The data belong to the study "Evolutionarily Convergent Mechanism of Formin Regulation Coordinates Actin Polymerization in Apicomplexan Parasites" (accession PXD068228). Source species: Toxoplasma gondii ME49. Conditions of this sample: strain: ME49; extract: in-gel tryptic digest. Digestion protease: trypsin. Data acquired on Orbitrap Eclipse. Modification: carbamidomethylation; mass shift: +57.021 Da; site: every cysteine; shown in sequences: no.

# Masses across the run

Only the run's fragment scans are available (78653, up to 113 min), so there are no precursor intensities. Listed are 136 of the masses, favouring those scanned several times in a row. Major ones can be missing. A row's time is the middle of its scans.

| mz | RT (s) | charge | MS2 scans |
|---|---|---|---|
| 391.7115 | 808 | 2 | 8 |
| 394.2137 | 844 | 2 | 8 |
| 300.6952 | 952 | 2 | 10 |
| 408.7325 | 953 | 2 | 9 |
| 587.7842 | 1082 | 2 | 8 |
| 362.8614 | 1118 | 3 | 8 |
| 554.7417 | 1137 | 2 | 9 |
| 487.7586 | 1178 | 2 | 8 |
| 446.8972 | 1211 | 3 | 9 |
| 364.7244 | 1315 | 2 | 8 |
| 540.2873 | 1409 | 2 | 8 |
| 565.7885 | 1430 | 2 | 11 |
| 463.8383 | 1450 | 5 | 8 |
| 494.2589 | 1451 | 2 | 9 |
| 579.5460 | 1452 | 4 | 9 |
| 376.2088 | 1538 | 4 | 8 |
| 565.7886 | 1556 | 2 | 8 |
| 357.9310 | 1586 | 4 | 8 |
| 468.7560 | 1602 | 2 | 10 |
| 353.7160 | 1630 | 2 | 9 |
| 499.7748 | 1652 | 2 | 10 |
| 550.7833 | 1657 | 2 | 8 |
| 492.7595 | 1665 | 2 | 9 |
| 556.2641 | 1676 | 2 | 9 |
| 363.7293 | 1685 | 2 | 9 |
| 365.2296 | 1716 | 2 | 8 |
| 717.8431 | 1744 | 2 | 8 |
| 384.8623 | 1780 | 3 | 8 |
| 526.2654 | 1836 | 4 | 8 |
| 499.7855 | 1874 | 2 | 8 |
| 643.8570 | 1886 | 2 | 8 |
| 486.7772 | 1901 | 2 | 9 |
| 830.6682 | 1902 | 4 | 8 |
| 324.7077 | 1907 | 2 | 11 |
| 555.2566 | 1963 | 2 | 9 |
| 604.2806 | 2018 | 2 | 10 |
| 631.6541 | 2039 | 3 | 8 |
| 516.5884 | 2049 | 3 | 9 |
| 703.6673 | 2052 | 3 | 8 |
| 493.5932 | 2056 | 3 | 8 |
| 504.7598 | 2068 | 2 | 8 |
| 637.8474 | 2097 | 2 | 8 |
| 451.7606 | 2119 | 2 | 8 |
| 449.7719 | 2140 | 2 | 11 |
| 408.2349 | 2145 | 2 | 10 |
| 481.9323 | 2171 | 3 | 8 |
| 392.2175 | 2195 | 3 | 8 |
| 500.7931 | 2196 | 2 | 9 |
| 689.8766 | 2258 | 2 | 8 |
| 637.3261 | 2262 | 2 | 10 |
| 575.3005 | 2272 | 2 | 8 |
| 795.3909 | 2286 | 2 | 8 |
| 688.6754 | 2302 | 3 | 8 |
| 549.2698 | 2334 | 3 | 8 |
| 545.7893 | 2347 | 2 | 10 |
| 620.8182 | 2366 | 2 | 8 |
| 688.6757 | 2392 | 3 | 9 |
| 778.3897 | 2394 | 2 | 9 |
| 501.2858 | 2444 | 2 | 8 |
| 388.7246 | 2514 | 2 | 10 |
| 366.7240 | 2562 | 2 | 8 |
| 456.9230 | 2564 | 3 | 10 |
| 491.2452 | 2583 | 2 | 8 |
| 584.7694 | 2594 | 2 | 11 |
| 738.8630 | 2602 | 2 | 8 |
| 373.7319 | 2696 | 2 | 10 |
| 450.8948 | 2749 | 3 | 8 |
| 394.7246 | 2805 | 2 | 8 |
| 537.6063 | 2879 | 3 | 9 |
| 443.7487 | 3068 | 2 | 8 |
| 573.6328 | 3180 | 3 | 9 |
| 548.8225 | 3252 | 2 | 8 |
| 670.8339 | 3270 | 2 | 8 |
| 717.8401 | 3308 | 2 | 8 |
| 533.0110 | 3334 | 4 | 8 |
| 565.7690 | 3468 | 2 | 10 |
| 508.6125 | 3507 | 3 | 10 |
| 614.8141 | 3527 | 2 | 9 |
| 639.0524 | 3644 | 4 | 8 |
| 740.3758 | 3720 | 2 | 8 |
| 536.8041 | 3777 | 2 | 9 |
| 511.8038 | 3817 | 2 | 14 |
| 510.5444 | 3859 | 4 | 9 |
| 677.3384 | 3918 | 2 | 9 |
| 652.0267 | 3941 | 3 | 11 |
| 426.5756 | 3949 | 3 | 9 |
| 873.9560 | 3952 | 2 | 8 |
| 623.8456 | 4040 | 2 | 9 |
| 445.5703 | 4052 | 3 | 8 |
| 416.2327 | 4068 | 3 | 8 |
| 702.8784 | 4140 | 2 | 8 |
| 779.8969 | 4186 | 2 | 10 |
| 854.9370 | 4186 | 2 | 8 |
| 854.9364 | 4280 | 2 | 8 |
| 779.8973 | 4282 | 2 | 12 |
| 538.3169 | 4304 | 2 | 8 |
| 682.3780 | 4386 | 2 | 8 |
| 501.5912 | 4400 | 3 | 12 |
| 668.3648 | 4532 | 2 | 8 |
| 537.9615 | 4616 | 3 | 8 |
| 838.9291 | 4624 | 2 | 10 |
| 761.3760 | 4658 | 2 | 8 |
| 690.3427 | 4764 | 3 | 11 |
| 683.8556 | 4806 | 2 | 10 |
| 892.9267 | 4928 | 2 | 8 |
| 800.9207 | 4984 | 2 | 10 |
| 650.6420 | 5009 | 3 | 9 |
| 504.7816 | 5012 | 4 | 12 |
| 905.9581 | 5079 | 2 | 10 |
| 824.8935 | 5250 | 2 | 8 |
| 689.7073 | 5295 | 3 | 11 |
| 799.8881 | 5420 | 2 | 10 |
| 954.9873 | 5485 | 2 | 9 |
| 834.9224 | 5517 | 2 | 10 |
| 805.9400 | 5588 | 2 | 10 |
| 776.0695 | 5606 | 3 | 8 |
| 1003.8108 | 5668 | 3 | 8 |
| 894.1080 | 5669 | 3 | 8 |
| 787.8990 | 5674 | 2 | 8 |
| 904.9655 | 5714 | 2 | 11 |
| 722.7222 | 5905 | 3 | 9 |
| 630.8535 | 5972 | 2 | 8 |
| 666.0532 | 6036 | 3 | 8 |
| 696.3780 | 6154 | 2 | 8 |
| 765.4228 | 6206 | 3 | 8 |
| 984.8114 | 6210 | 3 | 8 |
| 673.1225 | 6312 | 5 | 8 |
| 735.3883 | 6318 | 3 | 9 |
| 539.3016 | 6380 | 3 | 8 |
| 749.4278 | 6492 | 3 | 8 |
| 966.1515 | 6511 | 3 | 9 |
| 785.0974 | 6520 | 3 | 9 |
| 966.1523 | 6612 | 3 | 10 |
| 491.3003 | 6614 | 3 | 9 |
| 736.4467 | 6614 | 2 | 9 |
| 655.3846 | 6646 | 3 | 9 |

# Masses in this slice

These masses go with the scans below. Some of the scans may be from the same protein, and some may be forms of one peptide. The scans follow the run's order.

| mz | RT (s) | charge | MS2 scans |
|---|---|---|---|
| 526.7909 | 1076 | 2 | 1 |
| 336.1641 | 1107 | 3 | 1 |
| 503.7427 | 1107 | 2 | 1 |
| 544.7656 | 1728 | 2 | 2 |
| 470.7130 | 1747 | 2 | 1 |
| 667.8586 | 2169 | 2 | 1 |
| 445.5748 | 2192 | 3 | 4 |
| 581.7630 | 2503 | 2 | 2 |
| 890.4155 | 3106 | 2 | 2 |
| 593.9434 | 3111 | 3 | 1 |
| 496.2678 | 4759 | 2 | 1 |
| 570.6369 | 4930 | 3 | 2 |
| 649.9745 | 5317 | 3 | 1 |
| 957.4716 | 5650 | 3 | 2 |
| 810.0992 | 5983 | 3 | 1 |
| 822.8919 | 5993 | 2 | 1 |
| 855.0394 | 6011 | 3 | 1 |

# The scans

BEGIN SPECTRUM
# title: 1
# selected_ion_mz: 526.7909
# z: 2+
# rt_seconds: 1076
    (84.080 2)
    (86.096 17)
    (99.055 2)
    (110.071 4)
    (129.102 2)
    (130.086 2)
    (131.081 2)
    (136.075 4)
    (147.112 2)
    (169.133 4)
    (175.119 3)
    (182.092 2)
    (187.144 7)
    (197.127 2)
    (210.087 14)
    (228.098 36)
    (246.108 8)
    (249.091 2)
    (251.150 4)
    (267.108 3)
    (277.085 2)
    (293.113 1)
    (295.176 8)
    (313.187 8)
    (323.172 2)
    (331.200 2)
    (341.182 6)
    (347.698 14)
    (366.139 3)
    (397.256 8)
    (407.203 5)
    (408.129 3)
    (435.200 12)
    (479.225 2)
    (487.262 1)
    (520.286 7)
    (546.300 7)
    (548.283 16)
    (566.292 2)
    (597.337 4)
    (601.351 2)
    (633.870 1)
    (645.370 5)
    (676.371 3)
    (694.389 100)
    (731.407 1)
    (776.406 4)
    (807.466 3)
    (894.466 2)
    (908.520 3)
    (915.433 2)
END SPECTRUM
Match: GSTIPAEHLK, probability 99%
From: leucine--tRNA ligase (TGME49_292080, S8GI40)
What each peak is: imm(K-NH3) (84.08), imm(L/I) (86.10), imm(H) (110.07), y(1)-H2O (129.10), y(1)-NH3 (130.09), y(1) (147.11), b(3)-H2O (228.10), b(3) (246.11), internal HL (251.15), internal EH (267.11), b(4)-H2O (341.18), y(6)++ (347.70), y(3) (397.26), internal PAEH (435.20), internal PAEHL (548.28), y(5) (597.34), y(6)-H2O (676.37), y(6) (694.39), y(7) (807.47), y(8) (908.52)

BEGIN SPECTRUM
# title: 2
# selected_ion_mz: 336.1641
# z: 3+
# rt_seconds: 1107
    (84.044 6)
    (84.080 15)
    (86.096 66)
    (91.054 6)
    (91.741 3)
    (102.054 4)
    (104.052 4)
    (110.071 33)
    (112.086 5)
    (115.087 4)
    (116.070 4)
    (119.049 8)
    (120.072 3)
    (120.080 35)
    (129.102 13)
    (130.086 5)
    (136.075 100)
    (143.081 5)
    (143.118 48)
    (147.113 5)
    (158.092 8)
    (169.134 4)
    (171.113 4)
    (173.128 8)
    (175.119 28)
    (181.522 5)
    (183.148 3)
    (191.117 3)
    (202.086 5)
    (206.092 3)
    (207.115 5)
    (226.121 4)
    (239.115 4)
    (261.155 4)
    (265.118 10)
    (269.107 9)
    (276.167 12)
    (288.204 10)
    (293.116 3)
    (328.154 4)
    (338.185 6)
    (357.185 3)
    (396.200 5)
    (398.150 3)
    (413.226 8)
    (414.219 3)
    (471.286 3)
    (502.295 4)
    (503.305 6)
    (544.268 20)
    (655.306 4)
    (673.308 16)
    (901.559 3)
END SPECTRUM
Match: GLYEMHTR, probability 99%
From: leucine--tRNA ligase (TGME49_292080, S8GI40)
What each peak is: imm(E-H2O) (84.04), imm(L/I) (86.10), imm(E) (102.05), imm(M) (104.05), imm(H) (110.07), imm(R-NH3) (112.09), imm(Y) (136.08), a(2) (143.12), y(1)-NH3 (158.09), b(2) (171.11), y(1) (175.12), y(3)++ (207.12), internal HT (239.12), internal YE-CO (265.12), internal MH (269.11), y(2) (276.17), internal YE (293.12), y(5)-H2O++ (328.15), y(3)-NH3 (396.20), internal EMH (398.15), y(3) (413.23), y(4) (544.27), y(5) (673.31)

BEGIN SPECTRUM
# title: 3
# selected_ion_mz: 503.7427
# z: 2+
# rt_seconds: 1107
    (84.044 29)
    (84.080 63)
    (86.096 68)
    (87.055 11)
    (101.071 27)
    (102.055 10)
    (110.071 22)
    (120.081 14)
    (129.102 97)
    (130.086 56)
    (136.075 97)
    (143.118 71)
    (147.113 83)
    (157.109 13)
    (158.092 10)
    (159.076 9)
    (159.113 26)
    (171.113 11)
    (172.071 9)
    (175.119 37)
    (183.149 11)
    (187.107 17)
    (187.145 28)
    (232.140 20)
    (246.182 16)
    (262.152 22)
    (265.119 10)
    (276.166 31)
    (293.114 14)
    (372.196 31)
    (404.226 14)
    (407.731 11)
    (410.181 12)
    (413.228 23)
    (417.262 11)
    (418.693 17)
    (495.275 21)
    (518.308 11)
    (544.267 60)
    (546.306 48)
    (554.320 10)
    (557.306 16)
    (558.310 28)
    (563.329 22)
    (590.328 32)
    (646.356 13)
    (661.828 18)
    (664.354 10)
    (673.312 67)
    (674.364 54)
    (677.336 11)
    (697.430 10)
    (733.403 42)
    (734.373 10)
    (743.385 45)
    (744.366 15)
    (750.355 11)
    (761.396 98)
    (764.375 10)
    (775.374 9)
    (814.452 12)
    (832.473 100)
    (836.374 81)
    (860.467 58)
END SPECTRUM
Same neutral mass as scan 2, at another charge and at about the same time. Recurring here: that scan's b(2), y(1), y(2), y(3), y(4) and y(5).
Match: GLYEMHTR, probability 99%
From: leucine--tRNA ligase (TGME49_292080, S8GI40)
What each peak is: imm(E-H2O) (84.04), imm(L/I) (86.10), imm(E) (102.06), imm(H) (110.07), imm(Y) (136.08), a(2) (143.12), y(1)-H2O (157.11), y(1)-NH3 (158.09), b(2) (171.11), y(1) (175.12), y(2) (276.17), y(6)-NH3++ (410.18), y(3) (413.23), y(6)++ (418.69), y(4) (544.27), y(5) (673.31), y(6) (836.37)
Likely interfering peptide: RLFEQSVK (2+, m/z 503.79): y(1) (147.11), y(2) (246.18), b(3) (417.26), b(4) (546.31), b(5) (674.36), b(6) (761.40), b(7) (860.47)

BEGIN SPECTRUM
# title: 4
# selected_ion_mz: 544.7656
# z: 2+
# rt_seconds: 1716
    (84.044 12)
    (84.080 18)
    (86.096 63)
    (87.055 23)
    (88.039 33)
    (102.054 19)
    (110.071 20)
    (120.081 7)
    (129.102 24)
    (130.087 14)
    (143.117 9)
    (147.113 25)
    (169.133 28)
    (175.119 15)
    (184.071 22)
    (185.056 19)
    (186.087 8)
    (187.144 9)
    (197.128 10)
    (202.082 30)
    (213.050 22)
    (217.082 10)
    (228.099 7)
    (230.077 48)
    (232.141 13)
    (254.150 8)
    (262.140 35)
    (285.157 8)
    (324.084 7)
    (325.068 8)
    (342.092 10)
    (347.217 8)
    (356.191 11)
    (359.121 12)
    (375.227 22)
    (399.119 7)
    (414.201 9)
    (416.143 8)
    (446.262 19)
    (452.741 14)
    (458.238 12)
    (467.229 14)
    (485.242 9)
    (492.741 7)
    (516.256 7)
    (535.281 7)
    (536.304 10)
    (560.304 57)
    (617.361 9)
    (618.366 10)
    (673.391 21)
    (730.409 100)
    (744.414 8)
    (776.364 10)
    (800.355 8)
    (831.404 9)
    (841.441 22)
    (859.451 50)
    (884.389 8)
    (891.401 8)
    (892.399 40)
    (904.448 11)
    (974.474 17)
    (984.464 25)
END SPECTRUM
Match: NDEGINALDK, probability 99%
From: leucine--tRNA ligase (TGME49_292080, S8GI40)
What each peak is: imm(E-H2O) (84.04), imm(K-NH3) (84.08), imm(L/I) (86.10), a(1) (87.06), imm(D) (88.04), imm(E) (102.05), y(1)-H2O (129.10), y(1)-NH3 (130.09), y(1) (147.11), internal NA (186.09), a(2) (202.08), b(2)-NH3 (213.05), b(2) (230.08), y(2) (262.14), internal GIN (285.16), b(3)-NH3 (342.09), internal GINA (356.19), b(3) (359.12), y(3) (375.23), b(4)-NH3 (399.12), internal EGIN (414.20), b(4) (416.14), y(4) (446.26), y(5) (560.30), y(6) (673.39), y(7) (730.41), y(8)-H2O (841.44), y(8) (859.45), y(9) (974.47)

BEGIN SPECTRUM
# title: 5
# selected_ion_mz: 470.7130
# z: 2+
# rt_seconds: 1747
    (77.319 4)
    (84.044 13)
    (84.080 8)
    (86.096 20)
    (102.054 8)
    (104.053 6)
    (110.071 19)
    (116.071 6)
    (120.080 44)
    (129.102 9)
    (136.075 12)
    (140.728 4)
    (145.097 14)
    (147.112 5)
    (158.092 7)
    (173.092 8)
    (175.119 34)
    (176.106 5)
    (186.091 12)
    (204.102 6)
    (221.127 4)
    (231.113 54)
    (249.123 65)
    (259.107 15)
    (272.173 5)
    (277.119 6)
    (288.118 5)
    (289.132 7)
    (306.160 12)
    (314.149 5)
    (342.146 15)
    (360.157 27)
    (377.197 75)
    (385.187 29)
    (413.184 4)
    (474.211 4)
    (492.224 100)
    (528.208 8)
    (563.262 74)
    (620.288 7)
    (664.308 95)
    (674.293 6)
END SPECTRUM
Match: EFTADAMR, probability 99%
From: leucine--tRNA ligase (TGME49_292080, S8GI40)
What each peak is: imm(E-H2O) (84.04), a(1) (102.05), imm(M) (104.05), imm(F) (120.08), internal TA-CO (145.10), y(1)-NH3 (158.09), internal TA (173.09), y(1) (175.12), a(2) (249.12), b(2)-H2O (259.11), b(2) (277.12), internal TAD (288.12), y(2)-NH3 (289.13), y(2) (306.16), b(3)-H2O (360.16), y(3) (377.20), y(4)-H2O (474.21), y(4) (492.22), y(5) (563.26), y(6) (664.31)

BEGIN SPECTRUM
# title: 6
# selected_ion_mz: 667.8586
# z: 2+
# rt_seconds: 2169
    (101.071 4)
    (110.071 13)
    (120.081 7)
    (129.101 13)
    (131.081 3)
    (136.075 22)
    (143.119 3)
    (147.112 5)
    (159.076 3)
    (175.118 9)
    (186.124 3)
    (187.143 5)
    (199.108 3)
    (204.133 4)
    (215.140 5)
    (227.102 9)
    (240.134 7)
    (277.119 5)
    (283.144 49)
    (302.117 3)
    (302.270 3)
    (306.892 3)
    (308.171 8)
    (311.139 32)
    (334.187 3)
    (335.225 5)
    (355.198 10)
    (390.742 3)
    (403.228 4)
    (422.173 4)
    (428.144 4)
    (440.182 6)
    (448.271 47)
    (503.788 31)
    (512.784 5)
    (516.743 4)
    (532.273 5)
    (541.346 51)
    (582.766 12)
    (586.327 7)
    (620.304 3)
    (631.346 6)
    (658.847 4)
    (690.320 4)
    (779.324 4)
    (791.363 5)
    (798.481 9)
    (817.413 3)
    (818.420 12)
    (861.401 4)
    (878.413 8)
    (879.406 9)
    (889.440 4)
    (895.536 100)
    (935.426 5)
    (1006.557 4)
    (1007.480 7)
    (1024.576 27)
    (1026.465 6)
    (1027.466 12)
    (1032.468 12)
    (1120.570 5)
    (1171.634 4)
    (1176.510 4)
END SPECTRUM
Match: YFEPEKPVVAR, probability 99%
From: leucine--tRNA ligase (TGME49_292080, S8GI40)
What each peak is: imm(F) (120.08), imm(Y) (136.08), y(1) (175.12), internal EP-CO (199.11), internal EP (227.10), internal FE (277.12), a(2) (283.14), b(2) (311.14), y(6)++ (335.23), internal PEK (355.20), y(7)-H2O++ (390.74), b(3)-H2O (422.17), b(3) (440.18), y(8)++ (448.27), y(9)-H2O++ (503.79), y(5) (541.35), y(10)++ (586.33), precursor-H2O++ (658.85), y(7) (798.48), y(8) (895.54), y(9)-H2O (1006.56), y(9) (1024.58), y(10) (1171.63)

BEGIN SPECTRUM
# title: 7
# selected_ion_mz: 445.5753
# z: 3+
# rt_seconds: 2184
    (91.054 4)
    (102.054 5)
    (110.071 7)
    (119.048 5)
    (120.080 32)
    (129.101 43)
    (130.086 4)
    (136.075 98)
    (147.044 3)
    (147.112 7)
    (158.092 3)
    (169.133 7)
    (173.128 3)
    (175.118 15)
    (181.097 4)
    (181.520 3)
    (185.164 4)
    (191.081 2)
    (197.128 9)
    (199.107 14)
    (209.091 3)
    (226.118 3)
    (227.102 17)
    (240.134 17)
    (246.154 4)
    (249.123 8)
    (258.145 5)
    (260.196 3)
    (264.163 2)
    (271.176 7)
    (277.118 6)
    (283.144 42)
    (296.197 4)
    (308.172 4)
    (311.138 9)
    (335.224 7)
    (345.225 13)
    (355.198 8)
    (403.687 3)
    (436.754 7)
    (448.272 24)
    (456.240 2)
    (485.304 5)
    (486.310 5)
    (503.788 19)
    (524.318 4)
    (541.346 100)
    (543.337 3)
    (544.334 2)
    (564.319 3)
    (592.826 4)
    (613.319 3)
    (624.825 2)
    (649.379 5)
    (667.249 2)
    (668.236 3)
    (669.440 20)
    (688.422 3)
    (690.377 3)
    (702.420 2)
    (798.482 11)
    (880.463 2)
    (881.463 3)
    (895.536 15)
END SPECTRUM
Same neutral mass as scan 6, in a different charge state and at about the same time. Shared peaks include that scan's b(2), y(1), y(5), y(6)++, y(7), y(8) and y(8)++.
Match: YFEPEKPVVAR, probability 99%
From: leucine--tRNA ligase (TGME49_292080, S8GI40)
What each peak is: imm(E) (102.05), imm(F) (120.08), imm(Y) (136.08), y(1)-NH3 (158.09), internal PV-CO (169.13), y(1) (175.12), internal PV (197.13), internal EP-CO (199.11), internal EP-H2O (209.09), internal EP (227.10), internal EK-H2O (240.13), y(2) (246.15), internal FE-CO (249.12), internal EK (258.15), y(5)++ (271.18), internal FE (277.12), a(2) (283.14), internal PVV (296.20), b(2) (311.14), y(6)++ (335.22), y(3) (345.23), internal PEK (355.20), y(8)++ (448.27), y(9)-H2O++ (503.79), y(5)-NH3 (524.32), y(5) (541.35), y(6) (669.44), y(7) (798.48), y(8) (895.54)

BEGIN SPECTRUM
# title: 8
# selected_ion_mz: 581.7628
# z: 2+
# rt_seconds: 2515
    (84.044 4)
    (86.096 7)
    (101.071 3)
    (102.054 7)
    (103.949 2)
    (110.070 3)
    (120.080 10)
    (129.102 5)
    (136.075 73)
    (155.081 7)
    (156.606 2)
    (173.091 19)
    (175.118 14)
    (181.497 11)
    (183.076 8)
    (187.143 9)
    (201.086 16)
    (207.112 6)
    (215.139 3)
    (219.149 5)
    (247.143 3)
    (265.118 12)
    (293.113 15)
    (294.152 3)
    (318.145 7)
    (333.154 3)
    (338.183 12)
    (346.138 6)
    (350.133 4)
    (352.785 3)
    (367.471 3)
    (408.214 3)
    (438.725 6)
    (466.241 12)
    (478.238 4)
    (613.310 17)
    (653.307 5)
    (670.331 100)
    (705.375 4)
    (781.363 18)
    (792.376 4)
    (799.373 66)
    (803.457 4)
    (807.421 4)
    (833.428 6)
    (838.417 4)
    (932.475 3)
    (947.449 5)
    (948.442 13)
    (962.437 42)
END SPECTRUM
Match: EAYEGFQYR, probability 99%
From: leucine--tRNA ligase (TGME49_292080, S8GI40)
What each peak is: imm(E-H2O) (84.04), imm(Q) (101.07), a(1) (102.05), imm(F) (120.08), imm(Y) (136.08), a(2) (173.09), y(1) (175.12), b(2)-H2O (183.08), b(2) (201.09), internal YE-CO (265.12), internal YE (293.11), internal GFQ (333.15), y(2) (338.18), b(3)-H2O (346.14), internal YEG (350.13), y(3) (466.24), y(4) (613.31), y(5)-NH3 (653.31), y(5) (670.33), y(6)-H2O (781.36), y(6) (799.37), y(7) (962.44)

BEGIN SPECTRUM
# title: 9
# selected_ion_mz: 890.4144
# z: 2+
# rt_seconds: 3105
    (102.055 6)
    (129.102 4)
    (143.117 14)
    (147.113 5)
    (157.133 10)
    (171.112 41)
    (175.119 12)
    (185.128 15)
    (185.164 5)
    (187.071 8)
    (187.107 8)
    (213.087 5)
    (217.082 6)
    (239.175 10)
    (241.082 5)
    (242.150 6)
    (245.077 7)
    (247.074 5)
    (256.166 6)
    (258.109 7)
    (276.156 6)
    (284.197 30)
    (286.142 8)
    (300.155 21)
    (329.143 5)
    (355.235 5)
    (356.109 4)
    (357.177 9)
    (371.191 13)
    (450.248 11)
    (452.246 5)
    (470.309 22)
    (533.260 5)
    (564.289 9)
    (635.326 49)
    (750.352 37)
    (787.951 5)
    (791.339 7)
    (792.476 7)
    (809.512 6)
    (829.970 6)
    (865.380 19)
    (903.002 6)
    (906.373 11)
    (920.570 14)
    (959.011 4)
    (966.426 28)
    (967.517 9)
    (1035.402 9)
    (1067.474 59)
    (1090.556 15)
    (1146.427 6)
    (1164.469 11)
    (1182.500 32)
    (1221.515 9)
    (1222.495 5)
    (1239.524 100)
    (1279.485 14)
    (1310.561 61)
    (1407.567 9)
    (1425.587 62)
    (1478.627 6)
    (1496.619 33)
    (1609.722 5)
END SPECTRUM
Match: VALADAGDTTDDANFQR, probability 99%
From: leucine--tRNA ligase (TGME49_292080, S8GI40)
What each peak is: a(2) (143.12), internal AL-CO (157.13), b(2) (171.11), y(1) (175.12), internal AL (185.13), internal AD (187.07), internal DT (217.08), internal ALA (256.17), internal ADA (258.11), b(3) (284.20), internal LAD (300.16), b(4) (355.24), internal ALAD (371.19), y(3) (450.25), b(5)-H2O (452.25), y(4) (564.29), y(5) (635.33), y(6) (750.35), y(7) (865.38), y(8) (966.43), y(9) (1067.47), y(10) (1182.50), y(11)-H2O (1221.52), y(11)-NH3 (1222.50), y(11) (1239.52), y(12) (1310.56), y(13)-H2O (1407.57), y(13) (1425.59), y(14)-H2O (1478.63), y(14) (1496.62), y(15) (1609.72)

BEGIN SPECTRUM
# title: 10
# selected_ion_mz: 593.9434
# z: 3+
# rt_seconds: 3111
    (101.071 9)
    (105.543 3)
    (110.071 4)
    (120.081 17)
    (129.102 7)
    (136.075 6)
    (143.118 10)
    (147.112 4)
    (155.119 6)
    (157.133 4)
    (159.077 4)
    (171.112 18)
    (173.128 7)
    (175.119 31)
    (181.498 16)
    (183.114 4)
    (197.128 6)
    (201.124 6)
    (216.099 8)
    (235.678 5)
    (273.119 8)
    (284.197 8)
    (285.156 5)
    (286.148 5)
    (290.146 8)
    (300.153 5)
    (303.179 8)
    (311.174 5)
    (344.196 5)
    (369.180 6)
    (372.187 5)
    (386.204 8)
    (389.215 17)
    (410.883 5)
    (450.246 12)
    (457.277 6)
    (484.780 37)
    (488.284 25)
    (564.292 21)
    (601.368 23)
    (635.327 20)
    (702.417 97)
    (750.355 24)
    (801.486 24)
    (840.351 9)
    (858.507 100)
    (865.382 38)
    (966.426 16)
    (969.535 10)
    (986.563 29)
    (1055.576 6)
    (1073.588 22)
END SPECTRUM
The same neutral mass as scan 9, at another charge and at about the same time. Shared peaks include scan 9's b(3), y(1), y(3), y(4), y(5), y(6), y(7) and y(8).
Match: VALADAGDTTDDANFQR, probability 99%
From: leucine--tRNA ligase (TGME49_292080, S8GI40)
What each peak is: imm(Q) (101.07), imm(F) (120.08), a(2) (143.12), b(2) (171.11), y(1) (175.12), b(3) (284.20), y(2)-NH3 (286.15), internal LAD (300.15), y(2) (303.18), y(3) (450.25), y(4) (564.29), y(5) (635.33), y(6) (750.36), y(7) (865.38), y(8) (966.43)

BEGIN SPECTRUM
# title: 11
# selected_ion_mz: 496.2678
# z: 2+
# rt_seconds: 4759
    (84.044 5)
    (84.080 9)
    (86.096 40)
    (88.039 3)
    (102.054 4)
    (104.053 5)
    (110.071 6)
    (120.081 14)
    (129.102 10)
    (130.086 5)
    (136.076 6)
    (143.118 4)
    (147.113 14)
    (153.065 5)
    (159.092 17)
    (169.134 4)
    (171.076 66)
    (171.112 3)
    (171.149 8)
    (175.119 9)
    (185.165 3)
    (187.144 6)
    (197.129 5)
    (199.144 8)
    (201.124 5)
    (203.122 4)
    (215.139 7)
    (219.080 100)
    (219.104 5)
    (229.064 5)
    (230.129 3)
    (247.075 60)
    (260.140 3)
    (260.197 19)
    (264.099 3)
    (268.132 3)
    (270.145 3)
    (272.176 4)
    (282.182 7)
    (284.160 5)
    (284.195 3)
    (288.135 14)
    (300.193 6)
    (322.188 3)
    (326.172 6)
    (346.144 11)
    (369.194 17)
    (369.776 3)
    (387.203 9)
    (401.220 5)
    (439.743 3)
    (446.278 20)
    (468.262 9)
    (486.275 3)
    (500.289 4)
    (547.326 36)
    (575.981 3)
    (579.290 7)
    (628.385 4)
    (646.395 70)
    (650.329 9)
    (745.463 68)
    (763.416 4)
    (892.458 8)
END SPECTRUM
Match: DMVVTWLK, probability 99%
From: leucine--tRNA ligase (TGME49_292080, S8GI40)
What each peak is: imm(K-NH3) (84.08), imm(L/I) (86.10), a(1) (88.04), imm(M) (104.05), y(1)-H2O (129.10), y(1)-NH3 (130.09), y(1) (147.11), imm(W) (159.09), internal VV-CO (171.15), internal VV (199.14), internal VT (201.12), a(2) (219.08), b(2)-H2O (229.06), b(2) (247.08), internal TW-CO (260.14), y(2) (260.20), internal VVT-H2O (282.18), internal TW (288.14), internal VVT (300.19), b(3) (346.14), internal VTW-H2O (369.19), internal VTW (387.20), internal TWL (401.22), y(3) (446.28), internal VVTW (486.28), internal VTWL (500.29), y(4) (547.33), y(5)-H2O (628.39), y(5) (646.40), y(6) (745.46)

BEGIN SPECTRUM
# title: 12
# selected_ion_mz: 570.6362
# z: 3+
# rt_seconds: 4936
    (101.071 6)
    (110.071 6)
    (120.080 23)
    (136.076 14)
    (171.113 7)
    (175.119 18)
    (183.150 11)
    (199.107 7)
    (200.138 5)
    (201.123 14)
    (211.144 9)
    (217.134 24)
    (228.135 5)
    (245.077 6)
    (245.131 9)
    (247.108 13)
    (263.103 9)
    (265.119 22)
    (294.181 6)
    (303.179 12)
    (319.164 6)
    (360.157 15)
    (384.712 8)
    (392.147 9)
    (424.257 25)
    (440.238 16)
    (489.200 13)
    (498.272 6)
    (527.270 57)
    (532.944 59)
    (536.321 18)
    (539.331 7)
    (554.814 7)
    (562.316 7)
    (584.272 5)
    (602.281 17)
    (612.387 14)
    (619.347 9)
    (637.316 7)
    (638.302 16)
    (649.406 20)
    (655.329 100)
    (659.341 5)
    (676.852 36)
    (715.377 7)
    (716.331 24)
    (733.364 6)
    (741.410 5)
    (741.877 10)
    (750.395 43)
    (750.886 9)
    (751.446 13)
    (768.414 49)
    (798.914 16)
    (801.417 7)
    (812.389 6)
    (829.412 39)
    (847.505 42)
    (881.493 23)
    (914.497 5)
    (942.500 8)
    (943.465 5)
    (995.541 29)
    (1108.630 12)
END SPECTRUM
Match: LPFDELNLLQSHQR, probability 99%
From: leucine--tRNA ligase (TGME49_292080, S8GI40)
What each peak is: imm(Q) (101.07), imm(H) (110.07), imm(F) (120.08), y(1) (175.12), a(2) (183.15), internal LN-CO (200.14), b(2) (211.14), internal PF-CO (217.13), internal LN (228.14), internal DE (245.08), internal PF (245.13), internal FD (263.10), y(2) (303.18), y(5)-H2O++ (319.16), internal PFD (360.16), y(6)++ (384.71), internal FDE (392.15), y(3) (440.24), internal PFDE (489.20), y(8)++ (498.27), y(4) (527.27), y(13)+++ (532.94), y(9)++ (554.81), b(5)-H2O (584.27), b(5) (602.28), y(10)++ (619.35), y(5)-H2O (637.32), y(5)-NH3 (638.30), y(5) (655.33), y(11)++ (676.85), b(6) (715.38), internal PFDELN (716.33), y(12)-NH3++ (741.88), y(12)++ (750.40), y(6) (768.41), y(13)++ (798.91), a(7) (801.42), b(7)-NH3 (812.39), b(7) (829.41), y(7) (881.49), a(8) (914.50), b(8) (942.50), y(8) (995.54), y(9) (1108.63)

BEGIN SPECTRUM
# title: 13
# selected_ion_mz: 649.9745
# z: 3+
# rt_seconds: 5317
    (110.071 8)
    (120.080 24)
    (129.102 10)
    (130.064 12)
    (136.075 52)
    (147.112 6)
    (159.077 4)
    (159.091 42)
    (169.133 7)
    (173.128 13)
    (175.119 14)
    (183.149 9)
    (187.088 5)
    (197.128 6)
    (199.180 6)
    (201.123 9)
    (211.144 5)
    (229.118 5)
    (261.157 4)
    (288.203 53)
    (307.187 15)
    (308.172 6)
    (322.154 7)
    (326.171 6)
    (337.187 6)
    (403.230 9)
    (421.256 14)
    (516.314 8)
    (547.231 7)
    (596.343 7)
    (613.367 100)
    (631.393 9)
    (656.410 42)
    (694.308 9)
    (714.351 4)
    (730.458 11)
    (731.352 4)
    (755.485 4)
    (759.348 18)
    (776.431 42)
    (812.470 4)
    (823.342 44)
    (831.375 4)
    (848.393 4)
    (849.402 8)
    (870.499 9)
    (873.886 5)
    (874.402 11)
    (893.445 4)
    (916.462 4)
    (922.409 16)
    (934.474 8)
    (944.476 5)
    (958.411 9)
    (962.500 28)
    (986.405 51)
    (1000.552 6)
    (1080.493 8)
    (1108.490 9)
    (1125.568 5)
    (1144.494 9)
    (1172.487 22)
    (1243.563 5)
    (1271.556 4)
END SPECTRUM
Match: M(ox)RNEFEYWYPLDLR, probability 99%
From: leucine--tRNA ligase (TGME49_292080, S8GI40)
What each peak is: imm(F) (120.08), imm(Y) (136.08), imm(W) (159.09), y(1) (175.12), internal PL-CO (183.15), internal LD-CO (201.12), internal PL (211.14), internal LD (229.12), y(2) (288.20), y(5)++ (307.19), internal PLD (326.17), y(3) (403.23), y(4) (516.31), b(4) (547.23), y(5)-NH3 (596.34), y(5) (613.37), b(6)-CH4SO (759.35), y(6) (776.43), b(6) (823.34), b(7)-CH4SO (922.41), a(7) (958.41), y(7) (962.50), b(7) (986.41), b(8)-CH4SO (1108.49), y(8) (1125.57), a(8) (1144.49), b(8) (1172.49), b(9)-CH4SO (1271.56)

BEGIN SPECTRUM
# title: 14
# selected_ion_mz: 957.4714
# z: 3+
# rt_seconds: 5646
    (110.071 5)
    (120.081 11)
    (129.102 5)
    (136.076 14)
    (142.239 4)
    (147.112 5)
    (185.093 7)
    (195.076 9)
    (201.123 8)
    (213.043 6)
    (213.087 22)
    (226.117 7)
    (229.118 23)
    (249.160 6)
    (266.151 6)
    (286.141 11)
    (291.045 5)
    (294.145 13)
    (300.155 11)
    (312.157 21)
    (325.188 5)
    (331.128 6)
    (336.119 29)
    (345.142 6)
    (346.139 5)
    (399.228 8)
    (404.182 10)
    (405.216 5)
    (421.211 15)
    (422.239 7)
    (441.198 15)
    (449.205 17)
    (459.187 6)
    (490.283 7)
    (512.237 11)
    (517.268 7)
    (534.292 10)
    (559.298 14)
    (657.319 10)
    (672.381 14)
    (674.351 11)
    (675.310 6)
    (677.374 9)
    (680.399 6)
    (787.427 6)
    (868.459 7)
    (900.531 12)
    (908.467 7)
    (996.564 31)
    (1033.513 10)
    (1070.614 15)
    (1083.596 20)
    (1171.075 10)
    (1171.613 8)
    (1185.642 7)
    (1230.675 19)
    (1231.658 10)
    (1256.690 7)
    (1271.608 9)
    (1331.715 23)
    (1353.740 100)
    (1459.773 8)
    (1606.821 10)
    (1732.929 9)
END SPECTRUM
Match: ETVEAYINSEQFQTFSPQVLHQFK, probability 90%
From: leucine--tRNA ligase (TGME49_292080, S8GI40)
What each peak is: imm(H) (110.07), imm(F) (120.08), y(1)-H2O (129.10), imm(Y) (136.08), y(1) (147.11), b(2)-H2O (213.09), internal VEA (300.16), b(3)-H2O (312.16), internal PQV (325.19), internal SEQ (345.14), y(3)-NH3 (405.22), y(3) (422.24), b(4)-H2O (441.20), b(5)-H2O (512.24), y(4) (559.30), y(5) (672.38), y(8) (996.56), y(9) (1083.60), y(19)++ (1171.08), y(10) (1230.68), y(11) (1331.72), y(12) (1459.77), y(13) (1606.82)

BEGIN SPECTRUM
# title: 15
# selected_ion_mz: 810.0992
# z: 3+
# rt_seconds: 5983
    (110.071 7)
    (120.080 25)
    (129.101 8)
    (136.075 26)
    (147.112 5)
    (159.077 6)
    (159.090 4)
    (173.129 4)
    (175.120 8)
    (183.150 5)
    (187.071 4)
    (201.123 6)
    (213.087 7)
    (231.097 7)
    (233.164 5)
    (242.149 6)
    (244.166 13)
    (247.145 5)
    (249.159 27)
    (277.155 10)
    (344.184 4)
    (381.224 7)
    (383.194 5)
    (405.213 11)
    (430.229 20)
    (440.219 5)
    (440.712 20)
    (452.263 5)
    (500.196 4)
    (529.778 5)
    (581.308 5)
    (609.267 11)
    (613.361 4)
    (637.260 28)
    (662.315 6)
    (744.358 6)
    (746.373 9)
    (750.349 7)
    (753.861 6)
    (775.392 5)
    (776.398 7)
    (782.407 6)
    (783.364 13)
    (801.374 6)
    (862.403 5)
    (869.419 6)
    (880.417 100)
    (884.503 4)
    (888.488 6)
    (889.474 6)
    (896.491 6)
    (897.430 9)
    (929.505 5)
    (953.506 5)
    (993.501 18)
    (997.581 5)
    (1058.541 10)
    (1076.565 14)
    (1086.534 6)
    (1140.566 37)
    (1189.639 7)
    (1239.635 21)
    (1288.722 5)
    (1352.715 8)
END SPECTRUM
Match: YLQASLGLTEIVFLPSDEAHPK, probability 99%
From: leucine--tRNA ligase (TGME49_292080, S8GI40)
What each peak is: imm(H) (110.07), imm(F) (120.08), y(1)-H2O (129.10), imm(Y) (136.08), y(1) (147.11), internal AS (159.08), internal SL-CO (173.13), internal SL (201.12), internal TE-H2O (213.09), internal TE (231.10), internal LQ (242.15), y(2) (244.17), internal VF (247.15), a(2) (249.16), b(2) (277.16), internal LTE (344.18), y(3) (381.22), b(3) (405.21), y(8)++ (440.71), y(4) (452.26), internal PSDEA (500.20), y(5) (581.31), internal PSDEAH (637.26), y(7) (783.36), y(8)-H2O (862.40), y(8) (880.42), b(9)-H2O (929.51), y(9) (993.50), b(10)-H2O (1058.54), b(10) (1076.57), y(10) (1140.57), b(11) (1189.64), y(11) (1239.64), b(12) (1288.72), y(12) (1352.72)

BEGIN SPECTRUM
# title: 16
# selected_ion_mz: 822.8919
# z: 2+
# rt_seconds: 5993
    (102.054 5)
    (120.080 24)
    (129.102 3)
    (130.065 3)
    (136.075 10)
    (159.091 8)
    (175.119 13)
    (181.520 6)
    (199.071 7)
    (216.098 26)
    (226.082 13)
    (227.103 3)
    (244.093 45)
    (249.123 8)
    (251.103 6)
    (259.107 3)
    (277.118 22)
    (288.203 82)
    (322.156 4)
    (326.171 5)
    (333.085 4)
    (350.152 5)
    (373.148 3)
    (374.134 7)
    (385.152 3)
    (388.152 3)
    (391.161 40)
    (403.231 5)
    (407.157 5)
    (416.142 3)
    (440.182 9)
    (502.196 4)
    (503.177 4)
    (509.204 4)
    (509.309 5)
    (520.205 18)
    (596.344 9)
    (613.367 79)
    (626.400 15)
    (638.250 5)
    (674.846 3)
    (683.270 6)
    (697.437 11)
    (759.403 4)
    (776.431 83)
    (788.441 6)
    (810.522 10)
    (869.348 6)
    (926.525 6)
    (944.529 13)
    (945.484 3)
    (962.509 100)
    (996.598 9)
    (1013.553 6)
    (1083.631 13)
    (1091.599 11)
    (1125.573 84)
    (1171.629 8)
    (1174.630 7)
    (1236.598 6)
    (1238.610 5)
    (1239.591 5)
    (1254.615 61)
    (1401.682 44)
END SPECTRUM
Relative to scan 13, the neutral mass is about 303.13 Da lighter. Shared peaks include that scan's y(1), y(2), y(3), y(5), y(6), y(7) and y(8). Moved by the same mass: that scan's b(4) to 244.09 (b(2) here), b(6) to 520.21 (b(4) here), b(7) to 683.27 (b(5) here), b(8) to 869.35 (b(6) here).
Match: NEFEYWYPLDLR, probability 99%
From: leucine--tRNA ligase (TGME49_292080, S8GI40)
What each peak is: imm(E) (102.05), imm(F) (120.08), imm(Y) (136.08), imm(W) (159.09), y(1) (175.12), a(2) (216.10), b(2)-H2O (226.08), b(2) (244.09), internal EF-CO (249.12), internal EF-H2O (259.11), internal EF (277.12), y(2) (288.20), internal YW-CO (322.16), internal PLD (326.17), internal YW (350.15), b(3)-H2O (373.15), b(3)-NH3 (374.13), b(3) (391.16), y(3) (403.23), internal FEY (440.18), b(4)-H2O (502.20), b(4)-NH3 (503.18), b(4) (520.21), y(5)-NH3 (596.34), y(5) (613.37), b(5) (683.27), y(6)-NH3 (759.40), y(6) (776.43), b(6) (869.35), y(7)-NH3 (945.48), y(7) (962.51), y(8) (1125.57), y(9)-H2O (1236.60), y(9) (1254.62), y(10) (1401.68)

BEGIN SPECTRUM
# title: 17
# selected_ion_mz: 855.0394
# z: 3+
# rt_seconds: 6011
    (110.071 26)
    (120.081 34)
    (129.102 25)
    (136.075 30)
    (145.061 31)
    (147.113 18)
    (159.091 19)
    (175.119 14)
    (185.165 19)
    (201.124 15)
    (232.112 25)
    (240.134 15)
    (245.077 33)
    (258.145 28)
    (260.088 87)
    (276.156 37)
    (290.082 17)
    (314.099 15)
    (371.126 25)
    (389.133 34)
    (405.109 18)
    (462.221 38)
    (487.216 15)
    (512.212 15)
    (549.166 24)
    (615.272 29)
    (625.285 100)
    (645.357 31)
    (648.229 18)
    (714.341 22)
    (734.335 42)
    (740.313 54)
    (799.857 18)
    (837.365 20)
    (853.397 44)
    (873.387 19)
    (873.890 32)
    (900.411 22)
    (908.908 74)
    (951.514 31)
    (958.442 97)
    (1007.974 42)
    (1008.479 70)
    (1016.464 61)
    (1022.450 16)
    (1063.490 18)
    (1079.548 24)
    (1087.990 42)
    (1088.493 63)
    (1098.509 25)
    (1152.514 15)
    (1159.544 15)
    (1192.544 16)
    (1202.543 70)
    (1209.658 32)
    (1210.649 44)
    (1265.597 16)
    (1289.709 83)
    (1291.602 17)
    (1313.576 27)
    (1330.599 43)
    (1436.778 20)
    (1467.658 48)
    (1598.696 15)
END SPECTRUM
Match: SGDECVVAFMHQWYLDYGEEK, probability 99%
From: leucine--tRNA ligase (TGME49_292080, S8GI40)
What each peak is: imm(H) (110.07), imm(F) (120.08), y(1)-H2O (129.10), imm(Y) (136.08), b(2) (145.06), y(1) (147.11), imm(W) (159.09), internal DE (245.08), y(2)-H2O (258.15), b(3) (260.09), y(2) (276.16), internal EC (290.08), b(4) (389.13), internal DEC (405.11), y(4) (462.22), internal AFMH (487.22), b(5) (549.17), internal HQWY (615.27), y(5) (625.29), b(6) (648.23), y(11)++ (734.34), y(6) (740.31), y(12)++ (799.86), y(7) (853.40), y(13)++ (873.39), y(13)++ M+1 (873.89), y(14)++ (908.91), y(15)++ (958.44), y(16)++ (1007.97), y(16)++ M+1 (1008.48), y(8) (1016.46), y(17)++ (1087.99), y(17)++ M+1 (1088.49), y(18)++ (1152.51), y(9) (1202.54), y(10)-NH3 (1313.58), y(10) (1330.60), y(11) (1467.66), y(12) (1598.70)

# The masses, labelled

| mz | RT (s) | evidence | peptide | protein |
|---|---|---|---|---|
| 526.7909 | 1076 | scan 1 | GSTIPAEHLK | leucine--tRNA ligase (S8GI40) |
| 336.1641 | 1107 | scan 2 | GLYEMHTR | leucine--tRNA ligase (S8GI40) |
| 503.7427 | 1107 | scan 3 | GLYEMHTR | leucine--tRNA ligase (S8GI40) |
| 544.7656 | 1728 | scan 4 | NDEGINALDK | leucine--tRNA ligase (S8GI40) |
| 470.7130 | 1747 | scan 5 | EFTADAMR | leucine--tRNA ligase (S8GI40) |
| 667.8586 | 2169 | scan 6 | YFEPEKPVVAR | leucine--tRNA ligase (S8GI40) |
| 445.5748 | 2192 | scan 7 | YFEPEKPVVAR | leucine--tRNA ligase (S8GI40) |
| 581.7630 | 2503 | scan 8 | EAYEGFQYR | leucine--tRNA ligase (S8GI40) |
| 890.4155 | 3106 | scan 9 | VALADAGDTTDDANFQR | leucine--tRNA ligase (S8GI40) |
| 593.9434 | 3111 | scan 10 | VALADAGDTTDDANFQR | leucine--tRNA ligase (S8GI40) |
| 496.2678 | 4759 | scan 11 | DMVVTWLK | leucine--tRNA ligase (S8GI40) |
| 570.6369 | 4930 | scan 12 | LPFDELNLLQSHQR | leucine--tRNA ligase (S8GI40) |
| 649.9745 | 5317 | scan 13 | M(ox)RNEFEYWYPLDLR | leucine--tRNA ligase (S8GI40) |
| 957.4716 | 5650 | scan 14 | ETVEAYINSEQFQTFSPQVLHQFK | leucine--tRNA ligase (S8GI40) |
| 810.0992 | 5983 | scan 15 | YLQASLGLTEIVFLPSDEAHPK | leucine--tRNA ligase (S8GI40) |
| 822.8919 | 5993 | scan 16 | NEFEYWYPLDLR | leucine--tRNA ligase (S8GI40) |
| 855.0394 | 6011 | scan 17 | SGDECVVAFMHQWYLDYGEEK | leucine--tRNA ligase (S8GI40) |

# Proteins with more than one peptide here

- Scans 1, 2, 3, 4, 5, 6, 7, 8, 9, 10, 11, 12, 13, 14, 15, 16 and 17: 14 peptides of leucine--tRNA ligase (TGME49_292080, S8GI40). These scans cover residues 674-705, 708-731, 821-830, 832-845, 907-931, 983-991, 997-1004, 1020-1027, 1164-1173 and 1203-1238 of its 1259 residues.